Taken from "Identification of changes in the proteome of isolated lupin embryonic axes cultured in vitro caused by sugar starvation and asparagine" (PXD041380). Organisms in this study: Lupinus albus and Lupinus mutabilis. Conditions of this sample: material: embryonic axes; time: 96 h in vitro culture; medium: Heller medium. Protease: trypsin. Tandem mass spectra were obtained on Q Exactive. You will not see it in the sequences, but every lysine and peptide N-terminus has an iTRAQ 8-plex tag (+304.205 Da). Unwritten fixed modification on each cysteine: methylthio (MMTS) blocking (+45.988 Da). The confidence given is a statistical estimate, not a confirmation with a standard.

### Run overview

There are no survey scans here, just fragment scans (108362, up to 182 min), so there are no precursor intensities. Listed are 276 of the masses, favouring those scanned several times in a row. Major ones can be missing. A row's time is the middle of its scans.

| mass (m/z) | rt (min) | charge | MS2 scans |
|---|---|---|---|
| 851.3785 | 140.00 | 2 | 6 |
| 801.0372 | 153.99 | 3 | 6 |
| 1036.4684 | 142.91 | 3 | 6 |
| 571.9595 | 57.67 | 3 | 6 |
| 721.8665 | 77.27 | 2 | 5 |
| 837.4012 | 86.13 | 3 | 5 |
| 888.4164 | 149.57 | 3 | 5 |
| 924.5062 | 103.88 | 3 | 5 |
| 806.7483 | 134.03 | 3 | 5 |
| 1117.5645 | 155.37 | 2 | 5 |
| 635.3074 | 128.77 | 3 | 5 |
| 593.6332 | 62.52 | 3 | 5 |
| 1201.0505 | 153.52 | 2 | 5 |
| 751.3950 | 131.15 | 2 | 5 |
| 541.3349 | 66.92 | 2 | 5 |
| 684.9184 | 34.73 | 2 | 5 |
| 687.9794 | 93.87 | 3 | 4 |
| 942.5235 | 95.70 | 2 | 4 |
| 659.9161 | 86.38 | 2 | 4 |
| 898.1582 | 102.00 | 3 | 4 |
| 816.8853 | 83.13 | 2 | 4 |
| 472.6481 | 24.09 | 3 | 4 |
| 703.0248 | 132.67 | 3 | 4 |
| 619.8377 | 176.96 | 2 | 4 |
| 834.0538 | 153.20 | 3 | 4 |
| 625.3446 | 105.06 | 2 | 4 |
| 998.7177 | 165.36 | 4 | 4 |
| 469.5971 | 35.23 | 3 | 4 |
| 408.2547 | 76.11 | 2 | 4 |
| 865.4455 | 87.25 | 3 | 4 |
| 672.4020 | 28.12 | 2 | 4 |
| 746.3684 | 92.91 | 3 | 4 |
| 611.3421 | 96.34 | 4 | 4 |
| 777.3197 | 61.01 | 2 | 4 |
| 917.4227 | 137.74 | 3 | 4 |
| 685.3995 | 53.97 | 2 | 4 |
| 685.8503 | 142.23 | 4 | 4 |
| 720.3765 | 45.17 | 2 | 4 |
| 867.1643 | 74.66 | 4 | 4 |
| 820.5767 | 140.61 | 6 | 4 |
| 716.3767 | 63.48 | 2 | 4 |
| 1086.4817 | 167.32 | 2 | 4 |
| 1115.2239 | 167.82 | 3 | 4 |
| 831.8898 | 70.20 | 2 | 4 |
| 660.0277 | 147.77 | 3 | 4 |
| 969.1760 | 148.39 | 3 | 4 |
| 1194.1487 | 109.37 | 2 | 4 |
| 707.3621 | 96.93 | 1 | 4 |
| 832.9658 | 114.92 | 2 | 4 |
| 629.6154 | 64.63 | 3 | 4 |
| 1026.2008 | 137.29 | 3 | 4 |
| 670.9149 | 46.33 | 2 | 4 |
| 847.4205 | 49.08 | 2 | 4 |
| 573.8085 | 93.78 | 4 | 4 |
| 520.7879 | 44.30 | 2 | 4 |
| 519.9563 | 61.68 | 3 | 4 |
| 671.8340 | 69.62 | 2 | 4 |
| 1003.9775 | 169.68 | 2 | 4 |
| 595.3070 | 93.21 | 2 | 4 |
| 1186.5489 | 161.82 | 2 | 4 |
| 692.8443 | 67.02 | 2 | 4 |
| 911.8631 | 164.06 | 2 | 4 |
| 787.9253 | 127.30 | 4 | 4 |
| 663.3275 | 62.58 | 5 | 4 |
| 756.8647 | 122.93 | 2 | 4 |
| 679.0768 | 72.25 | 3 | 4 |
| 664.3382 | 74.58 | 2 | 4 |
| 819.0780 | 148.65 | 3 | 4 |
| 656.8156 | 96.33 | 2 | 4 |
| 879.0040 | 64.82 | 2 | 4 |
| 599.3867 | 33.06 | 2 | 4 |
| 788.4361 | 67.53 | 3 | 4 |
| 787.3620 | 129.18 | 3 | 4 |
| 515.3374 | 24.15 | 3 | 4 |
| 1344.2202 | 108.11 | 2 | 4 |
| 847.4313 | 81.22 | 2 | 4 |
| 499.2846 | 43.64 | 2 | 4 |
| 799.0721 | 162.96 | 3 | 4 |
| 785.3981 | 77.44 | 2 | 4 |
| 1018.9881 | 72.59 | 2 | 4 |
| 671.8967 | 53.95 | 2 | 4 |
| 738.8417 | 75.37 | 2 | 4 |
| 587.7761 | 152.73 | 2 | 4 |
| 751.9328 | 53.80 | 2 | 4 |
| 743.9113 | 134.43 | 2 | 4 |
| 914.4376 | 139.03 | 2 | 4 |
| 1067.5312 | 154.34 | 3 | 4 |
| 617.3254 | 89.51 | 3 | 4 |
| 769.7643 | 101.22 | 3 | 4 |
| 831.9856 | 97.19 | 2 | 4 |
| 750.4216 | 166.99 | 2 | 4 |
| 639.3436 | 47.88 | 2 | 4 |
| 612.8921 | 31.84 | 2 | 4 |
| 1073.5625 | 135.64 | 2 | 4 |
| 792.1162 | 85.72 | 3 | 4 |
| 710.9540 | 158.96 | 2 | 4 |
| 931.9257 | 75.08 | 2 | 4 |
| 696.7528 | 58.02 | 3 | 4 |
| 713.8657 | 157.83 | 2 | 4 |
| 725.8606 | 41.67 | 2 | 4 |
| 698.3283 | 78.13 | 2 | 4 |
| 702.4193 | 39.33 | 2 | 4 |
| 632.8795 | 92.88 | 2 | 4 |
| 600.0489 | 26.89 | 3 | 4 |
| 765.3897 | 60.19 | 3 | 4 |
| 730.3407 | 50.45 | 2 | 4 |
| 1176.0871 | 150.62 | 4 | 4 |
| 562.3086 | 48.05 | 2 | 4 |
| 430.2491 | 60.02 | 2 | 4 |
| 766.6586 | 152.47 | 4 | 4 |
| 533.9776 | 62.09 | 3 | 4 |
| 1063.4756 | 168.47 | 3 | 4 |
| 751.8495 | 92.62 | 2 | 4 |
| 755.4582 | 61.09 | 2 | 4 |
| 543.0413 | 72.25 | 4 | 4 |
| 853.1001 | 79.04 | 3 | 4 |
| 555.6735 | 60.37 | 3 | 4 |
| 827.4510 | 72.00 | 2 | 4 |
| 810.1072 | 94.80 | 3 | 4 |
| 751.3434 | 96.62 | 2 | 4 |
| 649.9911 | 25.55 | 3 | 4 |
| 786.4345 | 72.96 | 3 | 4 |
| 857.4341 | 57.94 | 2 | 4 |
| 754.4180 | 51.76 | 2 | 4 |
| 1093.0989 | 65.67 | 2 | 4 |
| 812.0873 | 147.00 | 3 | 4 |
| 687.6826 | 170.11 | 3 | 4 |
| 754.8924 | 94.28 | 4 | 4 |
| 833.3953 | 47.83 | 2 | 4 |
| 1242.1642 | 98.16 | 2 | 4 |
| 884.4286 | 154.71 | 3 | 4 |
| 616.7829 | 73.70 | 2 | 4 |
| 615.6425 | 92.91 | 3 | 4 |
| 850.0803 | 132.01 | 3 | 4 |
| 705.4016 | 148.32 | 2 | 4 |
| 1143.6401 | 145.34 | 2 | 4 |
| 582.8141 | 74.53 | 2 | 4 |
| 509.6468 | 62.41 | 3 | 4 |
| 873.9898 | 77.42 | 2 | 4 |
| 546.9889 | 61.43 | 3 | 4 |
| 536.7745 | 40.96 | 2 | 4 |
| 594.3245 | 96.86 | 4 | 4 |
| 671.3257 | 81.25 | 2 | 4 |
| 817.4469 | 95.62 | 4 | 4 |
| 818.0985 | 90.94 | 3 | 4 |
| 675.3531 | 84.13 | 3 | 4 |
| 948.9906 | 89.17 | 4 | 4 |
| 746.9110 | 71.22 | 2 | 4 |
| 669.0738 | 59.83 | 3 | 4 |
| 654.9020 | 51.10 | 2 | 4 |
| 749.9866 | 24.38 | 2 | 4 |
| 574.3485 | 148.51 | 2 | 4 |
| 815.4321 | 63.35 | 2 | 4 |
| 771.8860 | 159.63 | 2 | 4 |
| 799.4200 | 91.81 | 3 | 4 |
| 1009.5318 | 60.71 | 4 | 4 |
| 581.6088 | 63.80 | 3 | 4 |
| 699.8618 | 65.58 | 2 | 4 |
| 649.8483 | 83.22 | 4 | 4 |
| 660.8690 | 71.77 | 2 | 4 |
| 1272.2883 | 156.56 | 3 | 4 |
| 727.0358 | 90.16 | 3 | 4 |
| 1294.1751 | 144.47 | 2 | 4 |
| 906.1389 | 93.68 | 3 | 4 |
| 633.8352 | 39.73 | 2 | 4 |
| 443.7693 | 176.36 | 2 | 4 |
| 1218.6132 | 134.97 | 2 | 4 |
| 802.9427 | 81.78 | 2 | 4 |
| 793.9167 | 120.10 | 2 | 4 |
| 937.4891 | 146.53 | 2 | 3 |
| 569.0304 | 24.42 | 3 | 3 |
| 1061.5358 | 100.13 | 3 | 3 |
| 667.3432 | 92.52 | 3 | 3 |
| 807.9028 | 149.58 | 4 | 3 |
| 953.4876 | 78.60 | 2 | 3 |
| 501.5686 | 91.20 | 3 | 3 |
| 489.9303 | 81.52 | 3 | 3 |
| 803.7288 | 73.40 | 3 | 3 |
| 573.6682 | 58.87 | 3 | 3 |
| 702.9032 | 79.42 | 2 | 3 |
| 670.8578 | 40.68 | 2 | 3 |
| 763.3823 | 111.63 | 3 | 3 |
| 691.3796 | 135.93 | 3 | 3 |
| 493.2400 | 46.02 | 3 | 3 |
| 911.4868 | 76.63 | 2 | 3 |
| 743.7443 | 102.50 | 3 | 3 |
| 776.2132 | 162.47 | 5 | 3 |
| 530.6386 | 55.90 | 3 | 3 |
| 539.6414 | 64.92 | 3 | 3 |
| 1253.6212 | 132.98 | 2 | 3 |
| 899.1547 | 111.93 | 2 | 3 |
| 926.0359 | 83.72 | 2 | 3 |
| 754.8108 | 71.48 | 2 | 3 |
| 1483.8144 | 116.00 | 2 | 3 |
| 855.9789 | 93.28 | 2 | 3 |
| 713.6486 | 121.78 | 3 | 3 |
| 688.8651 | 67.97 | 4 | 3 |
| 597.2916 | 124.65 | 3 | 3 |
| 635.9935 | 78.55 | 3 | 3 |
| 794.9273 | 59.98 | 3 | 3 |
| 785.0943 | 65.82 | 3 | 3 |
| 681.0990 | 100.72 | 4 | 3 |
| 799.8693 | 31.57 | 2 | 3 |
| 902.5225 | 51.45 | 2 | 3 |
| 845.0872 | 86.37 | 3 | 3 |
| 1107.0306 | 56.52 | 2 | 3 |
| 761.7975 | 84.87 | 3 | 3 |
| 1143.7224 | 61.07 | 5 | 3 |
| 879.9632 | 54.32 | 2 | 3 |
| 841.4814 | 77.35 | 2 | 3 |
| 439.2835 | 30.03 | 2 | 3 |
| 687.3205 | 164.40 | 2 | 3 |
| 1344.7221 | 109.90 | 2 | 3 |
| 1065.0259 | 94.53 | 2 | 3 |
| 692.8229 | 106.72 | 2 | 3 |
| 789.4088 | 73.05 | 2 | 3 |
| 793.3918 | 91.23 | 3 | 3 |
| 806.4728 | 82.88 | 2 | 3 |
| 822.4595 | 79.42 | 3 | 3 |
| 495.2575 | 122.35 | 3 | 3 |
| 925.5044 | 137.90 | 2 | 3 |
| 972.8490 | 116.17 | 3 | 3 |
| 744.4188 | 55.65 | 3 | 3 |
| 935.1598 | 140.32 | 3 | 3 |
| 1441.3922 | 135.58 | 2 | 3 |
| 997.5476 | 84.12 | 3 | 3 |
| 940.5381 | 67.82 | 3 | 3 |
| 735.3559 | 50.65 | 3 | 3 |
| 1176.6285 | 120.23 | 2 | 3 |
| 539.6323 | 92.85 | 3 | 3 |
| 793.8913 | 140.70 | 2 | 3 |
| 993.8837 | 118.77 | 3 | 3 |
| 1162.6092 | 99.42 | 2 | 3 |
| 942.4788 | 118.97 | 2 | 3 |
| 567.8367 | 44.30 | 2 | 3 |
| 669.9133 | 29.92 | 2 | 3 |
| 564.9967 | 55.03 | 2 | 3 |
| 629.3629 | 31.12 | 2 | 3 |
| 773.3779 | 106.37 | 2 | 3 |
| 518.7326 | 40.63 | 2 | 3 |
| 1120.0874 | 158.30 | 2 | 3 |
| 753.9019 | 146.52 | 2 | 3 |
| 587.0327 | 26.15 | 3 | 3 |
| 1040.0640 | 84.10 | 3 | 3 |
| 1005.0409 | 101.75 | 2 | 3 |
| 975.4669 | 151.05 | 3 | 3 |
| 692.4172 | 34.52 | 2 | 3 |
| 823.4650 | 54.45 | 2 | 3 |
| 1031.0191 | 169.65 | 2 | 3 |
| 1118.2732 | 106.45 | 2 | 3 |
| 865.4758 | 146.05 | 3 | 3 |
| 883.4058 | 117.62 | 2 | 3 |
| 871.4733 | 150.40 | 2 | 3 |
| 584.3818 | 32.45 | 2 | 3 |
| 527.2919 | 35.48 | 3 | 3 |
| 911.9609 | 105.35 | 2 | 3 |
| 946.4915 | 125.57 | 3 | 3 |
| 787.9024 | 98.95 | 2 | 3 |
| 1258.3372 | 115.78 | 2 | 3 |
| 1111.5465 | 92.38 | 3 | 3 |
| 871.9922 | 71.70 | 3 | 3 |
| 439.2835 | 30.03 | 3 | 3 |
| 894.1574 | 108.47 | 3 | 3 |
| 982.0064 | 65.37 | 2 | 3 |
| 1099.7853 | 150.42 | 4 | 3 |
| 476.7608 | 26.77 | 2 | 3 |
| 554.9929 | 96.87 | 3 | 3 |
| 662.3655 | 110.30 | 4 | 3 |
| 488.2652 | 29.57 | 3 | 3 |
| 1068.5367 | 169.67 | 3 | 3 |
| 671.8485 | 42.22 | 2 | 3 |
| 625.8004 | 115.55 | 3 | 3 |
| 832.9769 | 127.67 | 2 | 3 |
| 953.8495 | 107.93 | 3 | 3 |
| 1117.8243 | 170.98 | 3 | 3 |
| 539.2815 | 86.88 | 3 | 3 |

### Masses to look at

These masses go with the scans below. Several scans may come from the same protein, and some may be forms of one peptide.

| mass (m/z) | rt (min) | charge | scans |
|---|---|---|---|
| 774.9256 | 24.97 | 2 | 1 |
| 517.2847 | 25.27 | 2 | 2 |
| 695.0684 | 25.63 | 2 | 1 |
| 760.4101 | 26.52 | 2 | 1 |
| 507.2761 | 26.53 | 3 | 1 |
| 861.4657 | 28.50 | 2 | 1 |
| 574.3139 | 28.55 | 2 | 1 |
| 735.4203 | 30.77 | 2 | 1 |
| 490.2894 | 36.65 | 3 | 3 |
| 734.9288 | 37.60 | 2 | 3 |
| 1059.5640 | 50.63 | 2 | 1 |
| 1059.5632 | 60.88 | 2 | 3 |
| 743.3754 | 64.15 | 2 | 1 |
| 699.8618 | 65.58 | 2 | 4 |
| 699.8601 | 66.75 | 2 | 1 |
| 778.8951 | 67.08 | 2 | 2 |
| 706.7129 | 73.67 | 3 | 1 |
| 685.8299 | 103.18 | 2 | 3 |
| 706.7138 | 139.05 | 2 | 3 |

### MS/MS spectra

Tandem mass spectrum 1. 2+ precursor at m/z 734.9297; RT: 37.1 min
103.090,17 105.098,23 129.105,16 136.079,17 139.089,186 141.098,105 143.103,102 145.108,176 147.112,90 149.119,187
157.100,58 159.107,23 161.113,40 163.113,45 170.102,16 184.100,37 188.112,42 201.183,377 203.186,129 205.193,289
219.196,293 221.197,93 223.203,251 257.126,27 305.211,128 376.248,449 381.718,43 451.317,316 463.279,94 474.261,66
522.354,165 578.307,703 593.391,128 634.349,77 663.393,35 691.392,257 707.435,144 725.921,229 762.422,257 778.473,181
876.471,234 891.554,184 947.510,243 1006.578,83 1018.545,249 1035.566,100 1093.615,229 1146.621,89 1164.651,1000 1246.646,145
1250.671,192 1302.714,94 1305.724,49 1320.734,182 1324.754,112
Labelled peaks:
- 451.317: y1 +K
- 522.354: y2 +A
- 593.391: y3 +A
- 707.435: y4 +N
- 778.473: y5 +A
- 891.554: y6 +I
- 1006.578: y7 +D
- 1093.615: y8 +S
- 376.248: b1 +A
- 463.279: b2 +S
- 578.307: b3 +D
- 691.392: b4 +I
- 762.422: b5 +A
- 876.471: b6 +N
- 947.510: b7 +A
- 1018.545: b8 +A
- 663.393: a4
- 725.921: prec-H2O++
- 257.126: int ANA
- 305.211: tag ion
First choice: ASDIANAAK
Conf.: probable, 95%
Alternative assignments: none in contention

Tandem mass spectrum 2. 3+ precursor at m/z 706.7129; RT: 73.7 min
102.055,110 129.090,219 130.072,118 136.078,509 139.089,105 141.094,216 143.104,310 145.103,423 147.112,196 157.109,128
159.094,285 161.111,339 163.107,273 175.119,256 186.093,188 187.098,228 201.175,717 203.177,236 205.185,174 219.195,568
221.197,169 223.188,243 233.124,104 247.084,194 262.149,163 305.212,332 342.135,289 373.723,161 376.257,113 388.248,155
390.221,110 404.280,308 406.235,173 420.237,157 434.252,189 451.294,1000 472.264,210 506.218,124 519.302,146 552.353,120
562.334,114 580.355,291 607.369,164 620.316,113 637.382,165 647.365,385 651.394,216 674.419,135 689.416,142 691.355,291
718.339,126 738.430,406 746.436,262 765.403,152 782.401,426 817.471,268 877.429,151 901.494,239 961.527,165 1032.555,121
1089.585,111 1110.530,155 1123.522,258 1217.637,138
Labelled peaks:
- 580.355: y2 +EK
- 651.394: y3 +A
- 738.430: y4 +S
- 901.494: y5 +Y
- 404.280: b1 +V
- 647.365: b3 +QD
- 746.436: b4 +V
- 817.471: b5 +A
- 961.527: b7 +SG
- 1032.555: b8 +A
- 1089.585: b9 +G
- 1217.637: b10 +Q
- 102.055: imm. E
- 136.078: imm. Y
- 305.212: tag ion
First choice: VQDVASGAGQYSAEK
Conf.: secure, 99%
Alternative assignments: none in contention

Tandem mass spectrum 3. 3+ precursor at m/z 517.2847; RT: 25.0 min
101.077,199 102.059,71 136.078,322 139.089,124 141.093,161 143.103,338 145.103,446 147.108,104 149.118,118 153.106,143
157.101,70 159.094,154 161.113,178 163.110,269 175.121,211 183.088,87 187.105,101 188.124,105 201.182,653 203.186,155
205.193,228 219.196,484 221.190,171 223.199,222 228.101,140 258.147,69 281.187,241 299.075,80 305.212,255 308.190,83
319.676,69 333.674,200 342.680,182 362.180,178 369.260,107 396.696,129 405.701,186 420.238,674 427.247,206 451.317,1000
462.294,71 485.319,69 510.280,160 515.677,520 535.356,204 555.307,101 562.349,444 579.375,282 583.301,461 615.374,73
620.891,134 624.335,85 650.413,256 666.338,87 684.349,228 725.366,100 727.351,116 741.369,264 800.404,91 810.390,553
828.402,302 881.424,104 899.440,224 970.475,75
Labelled peaks:
- 451.317: y1 +K
- 579.375: y2 +Q
- 650.413: y3 +A
- 420.238: b1 +D
- 583.301: b2 +Y
- 684.349: b3 +T
- 741.369: b4 +G
- 828.402: b5 +S
- 899.440: b6 +A
- 970.475: b7 +A
- 562.349: y2-NH3
- 666.338: b3-H2O
- 810.390: b5-H2O
- 881.424: b6-H2O
- 555.307: a2
- 800.404: a5
- 305.212: tag ion
First choice: DYTGSAAQK isolated at M+1
Conf.: probable, 90%
Alternative assignments: none in contention

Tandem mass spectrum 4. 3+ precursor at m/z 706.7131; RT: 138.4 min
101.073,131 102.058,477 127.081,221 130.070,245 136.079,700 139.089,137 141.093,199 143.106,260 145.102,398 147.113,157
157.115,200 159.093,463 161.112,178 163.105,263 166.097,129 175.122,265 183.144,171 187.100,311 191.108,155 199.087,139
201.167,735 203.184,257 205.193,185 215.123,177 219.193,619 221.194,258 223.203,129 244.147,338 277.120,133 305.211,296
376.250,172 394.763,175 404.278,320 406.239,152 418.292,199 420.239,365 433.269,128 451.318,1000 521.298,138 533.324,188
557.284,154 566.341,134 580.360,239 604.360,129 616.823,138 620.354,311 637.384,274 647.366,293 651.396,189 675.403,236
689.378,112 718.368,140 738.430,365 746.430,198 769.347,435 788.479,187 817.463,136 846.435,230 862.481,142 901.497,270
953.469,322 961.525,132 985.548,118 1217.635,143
The same precursor as scan 2, but 65 min later. Recurring here: scan 2's b4, b5, b7, b10, y2, y3, y4 and y5.
Labelled peaks:
- 451.318: y1 +K
- 580.360: y2 +E
- 651.396: y3 +A
- 738.430: y4 +S
- 901.497: y5 +Y
- 404.278: b1 +V
- 647.366: b3 +QD
- 746.430: b4 +V
- 817.463: b5 +A
- 961.525: b7 +SG
- 1217.635: b10 +AGQ
- 305.211: tag ion
First choice: VQDVASGAGQYSAEK
Conf.: secure, 99%
Alternative assignments: none in contention

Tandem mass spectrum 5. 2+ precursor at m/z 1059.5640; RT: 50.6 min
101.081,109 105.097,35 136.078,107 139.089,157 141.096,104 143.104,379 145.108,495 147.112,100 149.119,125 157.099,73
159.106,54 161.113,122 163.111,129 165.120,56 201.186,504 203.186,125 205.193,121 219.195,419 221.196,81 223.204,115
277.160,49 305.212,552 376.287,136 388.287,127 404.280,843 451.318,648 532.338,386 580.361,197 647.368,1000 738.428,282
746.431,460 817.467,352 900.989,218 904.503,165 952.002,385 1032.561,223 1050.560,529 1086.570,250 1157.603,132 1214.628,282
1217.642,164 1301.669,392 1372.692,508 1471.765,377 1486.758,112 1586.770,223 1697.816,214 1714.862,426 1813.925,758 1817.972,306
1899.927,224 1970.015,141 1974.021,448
Same neutral mass as scan 2, in a different charge state, but 23 min earlier. Recurring here: that scan's b1, b3, b4, b5, b8, b10, y2 and y4.
Labelled peaks:
- 451.318: y1 +K
- 580.361: y2 +E
- 738.428: y4 +SA
- 1086.570: y7 +GQY
- 1157.603: y8 +A
- 1214.628: y9 +G
- 1301.669: y10 +S
- 1372.692: y11 +A
- 1471.765: y12 +V
- 1586.770: y13 +D
- 1714.862: y14 +Q
- 404.280: b1 +V
- 532.338: b2 +Q
- 647.368: b3 +D
- 746.431: b4 +V
- 817.467: b5 +A
- 904.503: b6 +S
- 1032.561: b8 +GA
- 1217.642: b10 +GQ
- 1697.816: y14-NH3
- 376.287: a1
- 1050.560: prec-H2O++
- 136.078: imm. Y
- 305.212: tag ion
First choice: VQDVASGAGQYSAEK
Conf.: secure, 99%
Alternative assignments: none in contention

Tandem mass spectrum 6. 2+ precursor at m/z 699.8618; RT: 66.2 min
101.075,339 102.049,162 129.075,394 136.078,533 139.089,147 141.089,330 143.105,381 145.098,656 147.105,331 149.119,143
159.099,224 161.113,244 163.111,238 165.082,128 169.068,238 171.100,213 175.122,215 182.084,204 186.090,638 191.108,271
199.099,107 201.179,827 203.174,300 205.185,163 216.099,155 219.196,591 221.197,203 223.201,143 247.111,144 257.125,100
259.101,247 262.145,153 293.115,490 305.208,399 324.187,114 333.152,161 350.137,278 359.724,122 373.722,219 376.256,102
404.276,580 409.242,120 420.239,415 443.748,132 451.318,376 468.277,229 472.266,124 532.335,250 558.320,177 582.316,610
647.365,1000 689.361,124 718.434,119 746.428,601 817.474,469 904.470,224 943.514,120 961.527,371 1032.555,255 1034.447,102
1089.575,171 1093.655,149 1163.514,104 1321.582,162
Compared with scan 5, this peptide measures about 719.40 Da lighter. The peaks in common include that scan's b1, b2, b3, b4, b5 and b8.
Labelled peaks:
- 182.084: y1 +Y
- 404.276: b1 +V
- 532.335: b2 +Q
- 647.365: b3 +D
- 746.428: b4 +V
- 817.474: b5 +A
- 961.527: b7 +SG
- 1032.555: b8 +A
- 1089.575: b9 +G
- 293.115: y2-NH3
- 350.137: y3-NH3
- 943.514: b7-H2O
- 718.434: a4
- 136.078: imm. Y
- 305.208: tag ion
First choice: VQDVASGAGQY
Conf.: secure, 99%
Alternative assignments: none in contention

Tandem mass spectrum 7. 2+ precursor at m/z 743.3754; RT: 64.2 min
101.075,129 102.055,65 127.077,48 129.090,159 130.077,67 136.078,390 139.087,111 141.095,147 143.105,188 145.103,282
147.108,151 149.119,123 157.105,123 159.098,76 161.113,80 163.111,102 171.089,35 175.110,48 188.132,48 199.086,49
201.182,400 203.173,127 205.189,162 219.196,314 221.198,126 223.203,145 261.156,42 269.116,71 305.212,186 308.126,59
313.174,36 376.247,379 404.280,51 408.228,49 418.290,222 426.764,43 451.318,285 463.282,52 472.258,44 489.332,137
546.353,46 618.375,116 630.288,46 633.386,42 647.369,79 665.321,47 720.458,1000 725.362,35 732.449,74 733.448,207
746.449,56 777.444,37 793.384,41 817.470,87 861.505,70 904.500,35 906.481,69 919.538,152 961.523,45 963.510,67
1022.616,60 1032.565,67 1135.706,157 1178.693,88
Compared with scan 6, this peptide measures about 87.03 Da heavier. Shared peaks include scan 6's b1, b3, b5, b7 and b8. Shifted by that mass: that scan's y1 to 269.116 (y2 here).
Labelled peaks:
- 269.116: y2 +YS
- 404.280: b1 +V
- 647.369: b3 +QD
- 746.449: b4 +V
- 817.470: b5 +A
- 904.500: b6 +S
- 961.523: b7 +G
- 1032.565: b8 +A
- 136.078: imm. Y
- 305.212: tag ion
First choice: VQDVASGAGQYS
Conf.: probable, 85%
Alternative assignments: something unlisted (outside chance, 15%)

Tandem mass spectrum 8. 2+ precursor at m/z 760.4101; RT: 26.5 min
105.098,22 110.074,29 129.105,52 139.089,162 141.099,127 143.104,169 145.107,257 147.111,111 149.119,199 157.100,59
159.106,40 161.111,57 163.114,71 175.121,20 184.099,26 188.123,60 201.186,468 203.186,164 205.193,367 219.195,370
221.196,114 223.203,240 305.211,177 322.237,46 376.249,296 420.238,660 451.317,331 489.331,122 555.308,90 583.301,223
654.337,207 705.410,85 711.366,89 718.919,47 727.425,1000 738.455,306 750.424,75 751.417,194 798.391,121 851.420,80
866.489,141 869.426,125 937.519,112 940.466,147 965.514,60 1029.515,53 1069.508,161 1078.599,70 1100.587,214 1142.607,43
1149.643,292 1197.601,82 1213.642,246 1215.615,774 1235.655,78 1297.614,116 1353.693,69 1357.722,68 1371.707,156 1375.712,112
Labelled peaks:
- 451.317: y1 +K
- 866.489: y6
- 937.519: y7 +A
- 1100.587: y8 +Y
- 420.238: b1 +D
- 583.301: b2 +Y
- 654.337: b3 +A
- 711.366: b4 +G
- 798.391: b5 +S
- 869.426: b6 +A
- 940.466: b7 +A
- 1069.508: b8 +E
- 705.410: y4-NH3
- 851.420: b6-H2O
- 555.308: a2
- 305.211: tag ion
First choice: DYAGSAAEK
Conf.: secure, 99%
Alternative assignments: none in contention

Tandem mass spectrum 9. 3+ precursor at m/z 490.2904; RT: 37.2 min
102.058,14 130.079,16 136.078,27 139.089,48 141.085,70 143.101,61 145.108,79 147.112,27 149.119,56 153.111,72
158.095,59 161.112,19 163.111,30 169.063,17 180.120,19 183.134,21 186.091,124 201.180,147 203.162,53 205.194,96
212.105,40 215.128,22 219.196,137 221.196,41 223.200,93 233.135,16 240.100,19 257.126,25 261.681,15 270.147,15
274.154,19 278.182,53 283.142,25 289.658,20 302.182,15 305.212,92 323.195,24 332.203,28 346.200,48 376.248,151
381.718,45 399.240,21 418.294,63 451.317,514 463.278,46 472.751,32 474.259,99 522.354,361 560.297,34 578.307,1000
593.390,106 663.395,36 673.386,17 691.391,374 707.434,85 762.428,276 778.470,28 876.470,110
The same neutral mass as scan 1, at another charge and at about the same time. Recurring here: that scan's b4, b5, b6, y1, y2, y3, y4 and y5.
Labelled peaks:
- 451.317: y1 +K
- 522.354: y2 +A
- 261.681: y2++
- 593.390: y3 +A
- 707.434: y4 +N
- 778.470: y5 +A
- 376.248: b1 +A
- 463.278: b2 +S
- 578.307: b3 +D
- 691.391: b4 +I
- 762.428: b5 +A
- 876.470: b6 +N
- 560.297: b3-H2O
- 673.386: b4-H2O
- 663.395: a4
- 305.212: tag ion
First choice: ASDIANAAK
Conf.: probable, 95%
Alternative assignments: none in contention

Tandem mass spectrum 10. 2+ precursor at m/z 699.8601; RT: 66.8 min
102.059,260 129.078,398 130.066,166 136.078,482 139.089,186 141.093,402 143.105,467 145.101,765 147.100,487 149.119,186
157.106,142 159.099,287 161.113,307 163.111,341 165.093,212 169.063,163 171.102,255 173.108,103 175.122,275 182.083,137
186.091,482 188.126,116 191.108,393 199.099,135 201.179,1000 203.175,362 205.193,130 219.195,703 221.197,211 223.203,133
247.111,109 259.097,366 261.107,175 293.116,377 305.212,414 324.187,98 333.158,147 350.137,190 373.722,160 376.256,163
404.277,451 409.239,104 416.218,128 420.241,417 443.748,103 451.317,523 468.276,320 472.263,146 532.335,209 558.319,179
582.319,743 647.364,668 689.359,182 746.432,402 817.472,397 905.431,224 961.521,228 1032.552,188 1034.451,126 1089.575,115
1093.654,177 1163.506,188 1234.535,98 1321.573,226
The same precursor as scan 6. Shared peaks include scan 6's b2, b3, b4, b5, b7, b8, b9 and y1.
Labelled peaks:
- 182.083: y1 +Y
- 404.277: b1 +V
- 532.335: b2 +Q
- 647.364: b3 +D
- 746.432: b4 +V
- 817.472: b5 +A
- 961.521: b7 +SG
- 1032.552: b8 +A
- 1089.575: b9 +G
- 293.116: y2-NH3
- 350.137: y3-NH3
- 136.078: imm. Y
- 305.212: tag ion
First choice: VQDVASGAGQY
Conf.: secure, 99%
Alternative assignments: none in contention

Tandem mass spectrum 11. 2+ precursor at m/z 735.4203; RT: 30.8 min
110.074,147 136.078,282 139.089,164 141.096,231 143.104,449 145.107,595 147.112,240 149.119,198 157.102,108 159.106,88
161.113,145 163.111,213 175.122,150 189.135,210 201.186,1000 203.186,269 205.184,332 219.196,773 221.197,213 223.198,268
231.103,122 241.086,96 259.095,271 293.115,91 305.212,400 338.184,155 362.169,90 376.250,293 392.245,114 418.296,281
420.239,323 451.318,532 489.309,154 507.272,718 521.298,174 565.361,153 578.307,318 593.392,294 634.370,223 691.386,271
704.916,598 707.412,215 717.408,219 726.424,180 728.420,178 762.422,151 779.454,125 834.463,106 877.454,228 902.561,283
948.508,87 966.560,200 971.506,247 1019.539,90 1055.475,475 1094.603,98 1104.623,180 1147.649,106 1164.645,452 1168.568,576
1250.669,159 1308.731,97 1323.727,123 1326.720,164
Compared with scan 9, this peptide measures about 0.98 Da heavier. Recurring here: that scan's b1, b3, b4, b5, y1 and y3. Shifted by that mass: scan 9's b6 to 877.454, y5 to 779.454.
Labelled peaks:
- 451.318: y1 +K
- 593.392: y3 +AA
- 779.454: y5 +AN[Deamidated]
- 1094.603: y8 +SDI
- 376.250: b1 +A
- 578.307: b3 +SD
- 691.386: b4 +I
- 762.422: b5 +A
- 877.454: b6 +N[Deamidated]
- 948.508: b7 +A
- 1019.539: b8 +A
- 726.424: prec-H2O++
- 305.212: tag ion
First choice: ASDIAN[Deamidated]AAK
Conf.: secure, 99%
Alternative assignments: none in contention

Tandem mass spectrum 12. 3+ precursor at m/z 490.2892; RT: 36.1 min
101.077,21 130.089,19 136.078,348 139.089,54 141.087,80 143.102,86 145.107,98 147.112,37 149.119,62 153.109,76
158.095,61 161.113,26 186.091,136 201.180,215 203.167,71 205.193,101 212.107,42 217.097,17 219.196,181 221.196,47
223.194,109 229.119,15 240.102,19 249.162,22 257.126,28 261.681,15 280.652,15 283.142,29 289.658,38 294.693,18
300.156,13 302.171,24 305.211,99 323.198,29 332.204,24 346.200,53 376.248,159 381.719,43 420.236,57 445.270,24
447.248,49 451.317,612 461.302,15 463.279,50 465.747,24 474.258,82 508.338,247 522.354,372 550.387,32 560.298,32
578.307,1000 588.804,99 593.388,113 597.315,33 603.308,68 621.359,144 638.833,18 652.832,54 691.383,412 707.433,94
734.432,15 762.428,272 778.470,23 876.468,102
The same neutral mass as scan 1, in a different charge state. The peaks in common include scan 1's b3, b5, b6, y1, y2, y3, y4 and y5.
Labelled peaks:
- 451.317: y1 +K
- 522.354: y2 +A
- 261.681: y2++
- 593.388: y3 +A
- 707.433: y4 +N
- 778.470: y5 +A
- 376.248: b1 +A
- 463.279: b2 +S
- 578.307: b3 +D
- 762.428: b5 +IA
- 876.468: b6 +N
- 445.270: b2-H2O
- 560.298: b3-H2O
- 734.432: a5
- 229.119: int DI
- 257.126: int ANA
- 300.156: int DIA
- 305.211: tag ion
First choice: ASDIANAAK
Conf.: probable, 95%
Alternative assignments: none in contention

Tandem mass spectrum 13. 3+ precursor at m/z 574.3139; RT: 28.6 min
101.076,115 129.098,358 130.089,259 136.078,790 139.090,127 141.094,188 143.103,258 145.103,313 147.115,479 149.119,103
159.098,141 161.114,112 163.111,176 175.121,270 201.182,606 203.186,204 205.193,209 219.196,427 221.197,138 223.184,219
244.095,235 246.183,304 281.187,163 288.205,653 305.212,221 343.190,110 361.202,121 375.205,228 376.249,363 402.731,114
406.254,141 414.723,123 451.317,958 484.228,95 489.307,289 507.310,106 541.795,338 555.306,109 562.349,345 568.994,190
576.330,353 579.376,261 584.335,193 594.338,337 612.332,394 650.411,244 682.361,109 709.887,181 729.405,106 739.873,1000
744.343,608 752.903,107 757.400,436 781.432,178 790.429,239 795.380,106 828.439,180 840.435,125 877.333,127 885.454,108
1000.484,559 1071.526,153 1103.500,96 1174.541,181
Labelled peaks:
- 451.317: y1 +K
- 579.376: y2 +Q
- 650.411: y3 +A
- 406.254: b1 +T
- 507.310: b2 +T
- 594.338: b3 +S
- 757.400: b4 +Y
- 828.439: b5 +A
- 885.454: b6 +G
- 1000.484: b7 +D
- 1071.526: b8 +A
- 562.349: y2-NH3
- 576.330: b3-H2O
- 729.405: a4
- 136.078: imm. Y
- 305.212: tag ion
First choice: TTSYAGDAAQK
Conf.: secure, 99%
Alternative assignments: none in contention

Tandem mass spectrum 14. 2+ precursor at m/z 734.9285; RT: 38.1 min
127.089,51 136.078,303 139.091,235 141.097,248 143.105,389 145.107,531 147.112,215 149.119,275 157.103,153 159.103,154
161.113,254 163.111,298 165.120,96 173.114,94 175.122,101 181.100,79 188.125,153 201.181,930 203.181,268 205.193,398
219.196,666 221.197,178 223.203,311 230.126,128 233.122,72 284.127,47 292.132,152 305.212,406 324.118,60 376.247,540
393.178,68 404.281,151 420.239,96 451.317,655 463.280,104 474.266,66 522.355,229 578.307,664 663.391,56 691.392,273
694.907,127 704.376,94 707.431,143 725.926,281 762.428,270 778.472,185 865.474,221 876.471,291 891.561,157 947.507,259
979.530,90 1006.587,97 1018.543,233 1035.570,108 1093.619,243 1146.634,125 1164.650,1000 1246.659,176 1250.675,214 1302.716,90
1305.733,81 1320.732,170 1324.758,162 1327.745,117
Same precursor as scan 1. Recurring here: that scan's b8, y1, y2, y4, y5, y6, y7 and y8.
Labelled peaks:
- 451.317: y1 +K
- 522.355: y2 +A
- 707.431: y4 +NA
- 778.472: y5 +A
- 891.561: y6 +I
- 1006.587: y7 +D
- 1093.619: y8 +S
- 376.247: b1 +A
- 463.280: b2 +S
- 578.307: b3 +D
- 691.392: b4 +I
- 762.428: b5 +A
- 876.471: b6 +N
- 947.507: b7 +A
- 1018.543: b8 +A
- 663.391: a4
- 725.926: prec-H2O++
- 305.212: tag ion
First choice: ASDIANAAK
Conf.: probable, 90%
Alternative assignments: none in contention

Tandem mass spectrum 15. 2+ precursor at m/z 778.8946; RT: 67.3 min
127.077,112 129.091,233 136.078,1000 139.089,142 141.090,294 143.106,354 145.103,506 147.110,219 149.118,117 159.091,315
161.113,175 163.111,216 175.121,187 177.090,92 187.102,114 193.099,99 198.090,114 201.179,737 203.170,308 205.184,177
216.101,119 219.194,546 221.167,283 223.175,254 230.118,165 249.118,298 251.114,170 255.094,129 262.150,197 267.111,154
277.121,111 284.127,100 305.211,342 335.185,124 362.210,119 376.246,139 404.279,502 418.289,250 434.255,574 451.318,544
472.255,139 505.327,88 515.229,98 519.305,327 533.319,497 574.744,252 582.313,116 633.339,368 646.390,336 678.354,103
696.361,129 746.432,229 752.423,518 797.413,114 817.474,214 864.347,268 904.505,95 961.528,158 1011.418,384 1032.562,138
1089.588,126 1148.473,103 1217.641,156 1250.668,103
Compared with scan 7, this peptide measures about 71.04 Da heavier. Shared peaks include that scan's b1, b4, b5, b6, b7 and b8.
Labelled peaks:
- 177.090: y2 +SA
- 404.279: b1 +V
- 746.432: b4 +QDV
- 817.474: b5 +A
- 904.505: b6 +S
- 961.528: b7 +G
- 1032.562: b8 +A
- 1089.588: b9 +G
- 1217.641: b10 +Q
- 136.078: imm. Y
- 305.211: tag ion
First choice: VQDVASGAGQYSA
Conf.: probable, 90%
Alternative assignments: none in contention

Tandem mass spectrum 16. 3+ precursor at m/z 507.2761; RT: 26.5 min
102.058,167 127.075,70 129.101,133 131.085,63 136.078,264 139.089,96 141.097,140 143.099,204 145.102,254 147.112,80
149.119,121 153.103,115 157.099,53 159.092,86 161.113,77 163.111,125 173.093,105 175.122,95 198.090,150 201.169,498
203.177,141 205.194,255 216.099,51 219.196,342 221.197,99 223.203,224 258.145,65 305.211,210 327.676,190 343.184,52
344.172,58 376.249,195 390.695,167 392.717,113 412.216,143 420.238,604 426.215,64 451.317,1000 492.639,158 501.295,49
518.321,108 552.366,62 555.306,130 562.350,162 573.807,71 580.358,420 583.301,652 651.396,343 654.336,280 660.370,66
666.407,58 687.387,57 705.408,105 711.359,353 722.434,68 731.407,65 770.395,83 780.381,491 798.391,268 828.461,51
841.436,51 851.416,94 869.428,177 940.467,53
The same neutral mass as scan 8, at another charge and at about the same time. Shared peaks include that scan's b1, b2, b3, b4, b5, b6, b7 and y1.
Labelled peaks:
- 451.317: y1 +K
- 580.358: y2 +E
- 651.396: y3 +A
- 722.434: y4 +A
- 420.238: b1 +D
- 583.301: b2 +Y
- 654.336: b3 +A
- 711.359: b4 +G
- 798.391: b5 +S
- 869.428: b6 +A
- 940.467: b7 +A
- 562.350: y2-H2O
- 705.408: y4-NH3
- 780.381: b5-H2O
- 851.416: b6-H2O
- 555.306: a2
- 770.395: a5
- 841.436: a6
- 216.099: int AGS
- 305.211: tag ion
First choice: DYAGSAAEK
Conf.: secure, 99%
Alternative assignments: none in contention

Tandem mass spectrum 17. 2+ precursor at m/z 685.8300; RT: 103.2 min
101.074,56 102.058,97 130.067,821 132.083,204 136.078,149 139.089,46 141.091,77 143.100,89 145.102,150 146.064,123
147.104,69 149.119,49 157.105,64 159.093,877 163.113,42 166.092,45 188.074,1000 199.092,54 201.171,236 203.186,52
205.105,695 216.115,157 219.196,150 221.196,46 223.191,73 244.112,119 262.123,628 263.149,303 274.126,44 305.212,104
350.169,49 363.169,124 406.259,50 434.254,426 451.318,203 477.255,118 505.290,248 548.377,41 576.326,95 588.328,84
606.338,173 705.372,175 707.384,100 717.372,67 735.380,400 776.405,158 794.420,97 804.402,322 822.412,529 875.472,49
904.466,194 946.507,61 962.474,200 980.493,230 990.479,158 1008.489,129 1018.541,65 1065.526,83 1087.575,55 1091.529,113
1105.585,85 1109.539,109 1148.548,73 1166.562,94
Labelled peaks:
- 363.169: y3 +TGW
- 434.254: b1 +E
- 505.290: b2 +A
- 606.338: b3 +T
- 735.380: b4 +E
- 822.412: b5 +S
- 1008.489: b6 +W
- 1109.539: b7 +T
- 1166.562: b8 +G
- 588.328: b3-H2O
- 717.372: b4-H2O
- 804.402: b5-H2O
- 990.479: b6-H2O
- 1091.529: b7-H2O
- 1148.548: b8-H2O
- 406.259: a1
- 707.384: a4
- 794.420: a5
- 980.493: a6
- 159.093: imm. W
- 305.212: tag ion
First choice: EATESWTGW
Conf.: secure, 99%
Alternative assignments: none in contention

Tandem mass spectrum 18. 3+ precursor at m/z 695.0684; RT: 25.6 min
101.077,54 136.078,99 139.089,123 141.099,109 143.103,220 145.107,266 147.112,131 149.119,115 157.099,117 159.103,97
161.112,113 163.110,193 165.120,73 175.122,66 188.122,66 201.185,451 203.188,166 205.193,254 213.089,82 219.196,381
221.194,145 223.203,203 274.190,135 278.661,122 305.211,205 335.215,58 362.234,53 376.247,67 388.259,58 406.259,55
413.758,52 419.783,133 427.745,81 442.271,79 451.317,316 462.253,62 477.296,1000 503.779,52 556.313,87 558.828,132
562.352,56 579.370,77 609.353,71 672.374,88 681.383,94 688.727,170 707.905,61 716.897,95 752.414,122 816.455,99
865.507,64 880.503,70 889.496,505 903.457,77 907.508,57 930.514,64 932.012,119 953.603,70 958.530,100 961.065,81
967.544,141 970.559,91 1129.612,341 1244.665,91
Labelled peaks:
- 451.317: y1 +K
- 579.370: y2 +Q
- 865.507: y6
- 1129.612: y8 +YT
- 406.259: b1 +T
- 419.783: b2++ +K
- 477.296: b3++ +D
- 558.828: b4++ +Y
- 609.353: b5++ +T
- 681.383: b7++ +GS
- 716.897: b8++ +A
- 752.414: b9++ +A
- 562.352: y2-NH3
- 672.374: b7-H2O++
- 688.727: prec-H2O+++
- 305.211: tag ion
First choice: TKDYTGSAAQK isolated at M+1
Conf.: secure, 99%
Alternative assignments: none in contention

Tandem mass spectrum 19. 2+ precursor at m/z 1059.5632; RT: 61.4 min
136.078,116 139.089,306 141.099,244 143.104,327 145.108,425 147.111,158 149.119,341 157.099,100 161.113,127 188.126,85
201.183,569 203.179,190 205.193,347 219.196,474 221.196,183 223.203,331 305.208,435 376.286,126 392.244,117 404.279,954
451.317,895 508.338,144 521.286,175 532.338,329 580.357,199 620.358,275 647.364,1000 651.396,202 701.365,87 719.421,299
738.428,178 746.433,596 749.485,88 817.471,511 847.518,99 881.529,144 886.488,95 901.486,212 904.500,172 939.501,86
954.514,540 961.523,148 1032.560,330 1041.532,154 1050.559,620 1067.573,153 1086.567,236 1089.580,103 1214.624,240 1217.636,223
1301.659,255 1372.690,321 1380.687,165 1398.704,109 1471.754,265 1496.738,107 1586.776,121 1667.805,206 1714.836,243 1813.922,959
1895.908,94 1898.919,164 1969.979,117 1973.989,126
Same precursor as scan 5, but 11 min later. Shared peaks include scan 5's y4, y7, y9, y10, y11, y12, y13 and y14.
Labelled peaks:
- 451.317: y1 +K
- 580.357: y2 +E
- 651.396: y3 +A
- 738.428: y4 +S
- 901.486: y5 +Y
- 1086.567: y7 +GQ
- 1214.624: y9 +GA
- 1301.659: y10 +S
- 1372.690: y11 +A
- 1471.754: y12 +V
- 1586.776: y13 +D
- 1714.836: y14 +Q
- 404.279: b1 +V
- 532.338: b2 +Q
- 647.364: b3 +D
- 746.433: b4 +V
- 817.471: b5 +A
- 904.500: b6 +S
- 961.523: b7 +G
- 1032.560: b8 +A
- 1089.580: b9 +G
- 1217.636: b10 +Q
- 1380.687: b11 +Y
- 1667.805: b14 +SAE
- 886.488: b6-H2O
- 376.286: a1
- 1050.559: prec-H2O++
First choice: VQDVASGAGQYSAEK
Conf.: secure, 99%
Alternative assignments: none in contention

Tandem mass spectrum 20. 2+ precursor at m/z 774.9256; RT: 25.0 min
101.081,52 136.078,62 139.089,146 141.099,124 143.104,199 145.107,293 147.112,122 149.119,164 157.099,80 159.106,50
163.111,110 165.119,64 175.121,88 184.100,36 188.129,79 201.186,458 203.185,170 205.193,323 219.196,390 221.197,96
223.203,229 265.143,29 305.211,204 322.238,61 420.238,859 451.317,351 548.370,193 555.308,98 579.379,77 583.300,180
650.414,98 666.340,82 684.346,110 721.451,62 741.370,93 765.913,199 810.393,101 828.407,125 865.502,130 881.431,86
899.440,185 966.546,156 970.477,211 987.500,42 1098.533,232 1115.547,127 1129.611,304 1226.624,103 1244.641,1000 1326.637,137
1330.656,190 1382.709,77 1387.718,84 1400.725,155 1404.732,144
Labelled peaks:
- 451.317: y1 +K
- 579.379: y2 +Q
- 650.414: y3 +A
- 721.451: y4 +A
- 865.502: y6 +GS
- 966.546: y7 +T
- 1129.611: y8 +Y
- 420.238: b1 +D
- 583.300: b2 +Y
- 684.346: b3 +T
- 741.370: b4 +G
- 828.407: b5 +S
- 899.440: b6 +A
- 970.477: b7 +A
- 1098.533: b8 +Q
- 666.340: b3-H2O
- 810.393: b5-H2O
- 881.431: b6-H2O
- 555.308: a2
- 765.913: prec-H2O++
- 305.211: tag ion
First choice: DYTGSAAQK
Conf.: secure, 99%
Alternative assignments: none in contention

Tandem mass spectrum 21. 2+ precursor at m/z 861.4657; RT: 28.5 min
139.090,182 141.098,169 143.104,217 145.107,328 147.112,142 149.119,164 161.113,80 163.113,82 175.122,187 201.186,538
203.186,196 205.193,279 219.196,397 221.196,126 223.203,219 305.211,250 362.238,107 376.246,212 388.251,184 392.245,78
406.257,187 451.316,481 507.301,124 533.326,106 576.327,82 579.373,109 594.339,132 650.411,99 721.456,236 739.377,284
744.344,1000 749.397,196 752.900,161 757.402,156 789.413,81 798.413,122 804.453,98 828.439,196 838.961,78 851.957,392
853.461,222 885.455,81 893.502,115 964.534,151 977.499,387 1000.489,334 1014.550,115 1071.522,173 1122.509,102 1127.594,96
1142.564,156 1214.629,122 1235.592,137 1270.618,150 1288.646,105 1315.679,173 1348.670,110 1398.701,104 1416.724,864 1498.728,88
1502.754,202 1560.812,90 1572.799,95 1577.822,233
Labelled peaks:
- 451.316: y1 +K
- 579.373: y2 +Q
- 650.411: y3 +A
- 721.456: y4 +A
- 893.502: y6 +GD
- 964.534: y7 +A
- 1127.594: y8 +Y
- 1214.629: y9 +S
- 1315.679: y10 +T
- 406.257: b1 +T
- 507.301: b2 +T
- 594.339: b3 +S
- 757.402: b4 +Y
- 828.439: b5 +A
- 885.455: b6 +G
- 1000.489: b7 +D
- 1071.522: b8 +A
- 1142.564: b9 +A
- 1270.618: b10 +Q
- 576.327: b3-H2O
- 851.957: prec-H2O++
- 305.211: tag ion
First choice: TTSYAGDAAQK isolated at M+1
Conf.: secure, 99%
Alternative assignments: none in contention

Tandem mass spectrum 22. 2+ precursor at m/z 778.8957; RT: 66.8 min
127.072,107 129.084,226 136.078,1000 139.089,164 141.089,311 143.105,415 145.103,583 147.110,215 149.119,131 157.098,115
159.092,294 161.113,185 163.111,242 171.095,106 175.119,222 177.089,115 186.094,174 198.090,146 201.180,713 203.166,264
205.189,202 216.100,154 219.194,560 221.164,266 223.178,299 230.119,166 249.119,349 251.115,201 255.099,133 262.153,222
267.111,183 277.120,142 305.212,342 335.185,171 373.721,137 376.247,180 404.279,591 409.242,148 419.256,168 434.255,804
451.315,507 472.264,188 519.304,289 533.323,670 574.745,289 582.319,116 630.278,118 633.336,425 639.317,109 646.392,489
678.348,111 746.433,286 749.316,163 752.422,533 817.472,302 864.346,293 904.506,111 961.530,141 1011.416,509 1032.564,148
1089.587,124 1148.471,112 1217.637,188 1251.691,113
The same precursor as scan 15. Recurring here: that scan's b4, b5, b6, b7, b8, b9, b10 and y2.
Labelled peaks:
- 177.089: y2 +SA
- 404.279: b1 +V
- 746.433: b4 +QDV
- 817.472: b5 +A
- 904.506: b6 +S
- 961.530: b7 +G
- 1032.564: b8 +A
- 1089.587: b9 +G
- 1217.637: b10 +Q
- 136.078: imm. Y
- 305.212: tag ion
First choice: VQDVASGAGQYSA
Conf.: probable, 95%
Alternative assignments: none in contention

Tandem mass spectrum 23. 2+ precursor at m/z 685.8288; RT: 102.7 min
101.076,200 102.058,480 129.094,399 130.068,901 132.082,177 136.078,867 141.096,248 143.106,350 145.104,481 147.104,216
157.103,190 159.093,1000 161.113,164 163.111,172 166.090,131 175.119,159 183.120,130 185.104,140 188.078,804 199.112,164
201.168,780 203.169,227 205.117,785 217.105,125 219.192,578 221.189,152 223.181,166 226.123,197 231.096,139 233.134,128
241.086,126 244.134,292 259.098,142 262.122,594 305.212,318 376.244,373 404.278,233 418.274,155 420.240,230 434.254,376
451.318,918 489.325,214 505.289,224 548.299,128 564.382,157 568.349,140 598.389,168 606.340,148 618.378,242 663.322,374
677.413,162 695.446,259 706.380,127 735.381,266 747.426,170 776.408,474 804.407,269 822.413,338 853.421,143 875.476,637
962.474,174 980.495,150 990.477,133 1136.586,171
The same precursor as scan 17. Recurring here: that scan's b1, b2, b3, b4 and b5.
Labelled peaks:
- 262.122: y2 +GW
- 434.254: b1 +E
- 505.289: b2 +A
- 606.340: b3 +T
- 735.381: b4 +E
- 822.413: b5 +S
- 804.407: b5-H2O
- 990.477: b6-H2O
- 159.093: imm. W
- 305.212: tag ion
First choice: EATESWTGW
Conf.: favoured, 75%
Alternative assignments: something unlisted (outside chance, 25%)

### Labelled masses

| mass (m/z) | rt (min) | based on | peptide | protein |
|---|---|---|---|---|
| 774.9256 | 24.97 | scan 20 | DYTGSAAQK | Uncharacterized protein (A0AAV1Y8P5) |
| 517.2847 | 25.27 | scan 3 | DYTGSAAQK isolated at M+1 | Uncharacterized protein (A0AAV1Y8P5) |
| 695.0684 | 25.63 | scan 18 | TKDYTGSAAQK isolated at M+1 | Uncharacterized protein (A0AAV1Y8P5) |
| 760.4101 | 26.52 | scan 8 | DYAGSAAEK | Uncharacterized protein (A0AAV1Y8P5) |
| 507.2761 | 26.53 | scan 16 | DYAGSAAEK | Uncharacterized protein (A0AAV1Y8P5) |
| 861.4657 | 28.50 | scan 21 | TTSYAGDAAQK isolated at M+1 | Uncharacterized protein (A0AAV1Y8P5) |
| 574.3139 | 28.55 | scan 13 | TTSYAGDAAQK | Uncharacterized protein (A0AAV1Y8P5) |
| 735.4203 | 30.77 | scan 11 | ASDIAN[Deamidated]AAK | Uncharacterized protein (A0AAV1Y8P5) |
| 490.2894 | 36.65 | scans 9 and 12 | ASDIANAAK | Uncharacterized protein (A0AAV1Y8P5) |
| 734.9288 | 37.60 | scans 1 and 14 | ASDIANAAK | Uncharacterized protein (A0AAV1Y8P5) |
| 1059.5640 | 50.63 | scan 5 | VQDVASGAGQYSAEK | Uncharacterized protein (A0AAV1Y8P5) |
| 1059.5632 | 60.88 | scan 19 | VQDVASGAGQYSAEK | Uncharacterized protein (A0AAV1Y8P5) |
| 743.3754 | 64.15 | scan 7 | VQDVASGAGQYS | Uncharacterized protein (A0AAV1Y8P5) |
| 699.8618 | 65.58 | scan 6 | VQDVASGAGQY | Uncharacterized protein (A0AAV1Y8P5) |
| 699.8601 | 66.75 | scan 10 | VQDVASGAGQY | Uncharacterized protein (A0AAV1Y8P5) |
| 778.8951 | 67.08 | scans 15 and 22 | VQDVASGAGQYSA | Uncharacterized protein (A0AAV1Y8P5) |
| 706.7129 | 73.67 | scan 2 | VQDVASGAGQYSAEK | Uncharacterized protein (A0AAV1Y8P5) |
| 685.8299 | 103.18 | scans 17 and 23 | EATESWTGW | Uncharacterized protein (A0AAV1Y8P5) |
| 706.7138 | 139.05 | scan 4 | VQDVASGAGQYSAEK | Uncharacterized protein (A0AAV1Y8P5) |

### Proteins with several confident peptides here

- Scans 1, 2, 3, 4, 5, 6, 7, 8, 9, 10, 11, 12, 13, 14, 15, 16, 17, 18, 19, 20, 21 and 22: 10 peptides of Uncharacterized protein (LLUT_LOCUS31297, A0AAV1Y8P5, Lupinus luteus). These scans cover residues 130-138, 204-212, 290-300, 312-322, 327-341 and 353-361 of its 468 residues. Scan 23 may belong here too.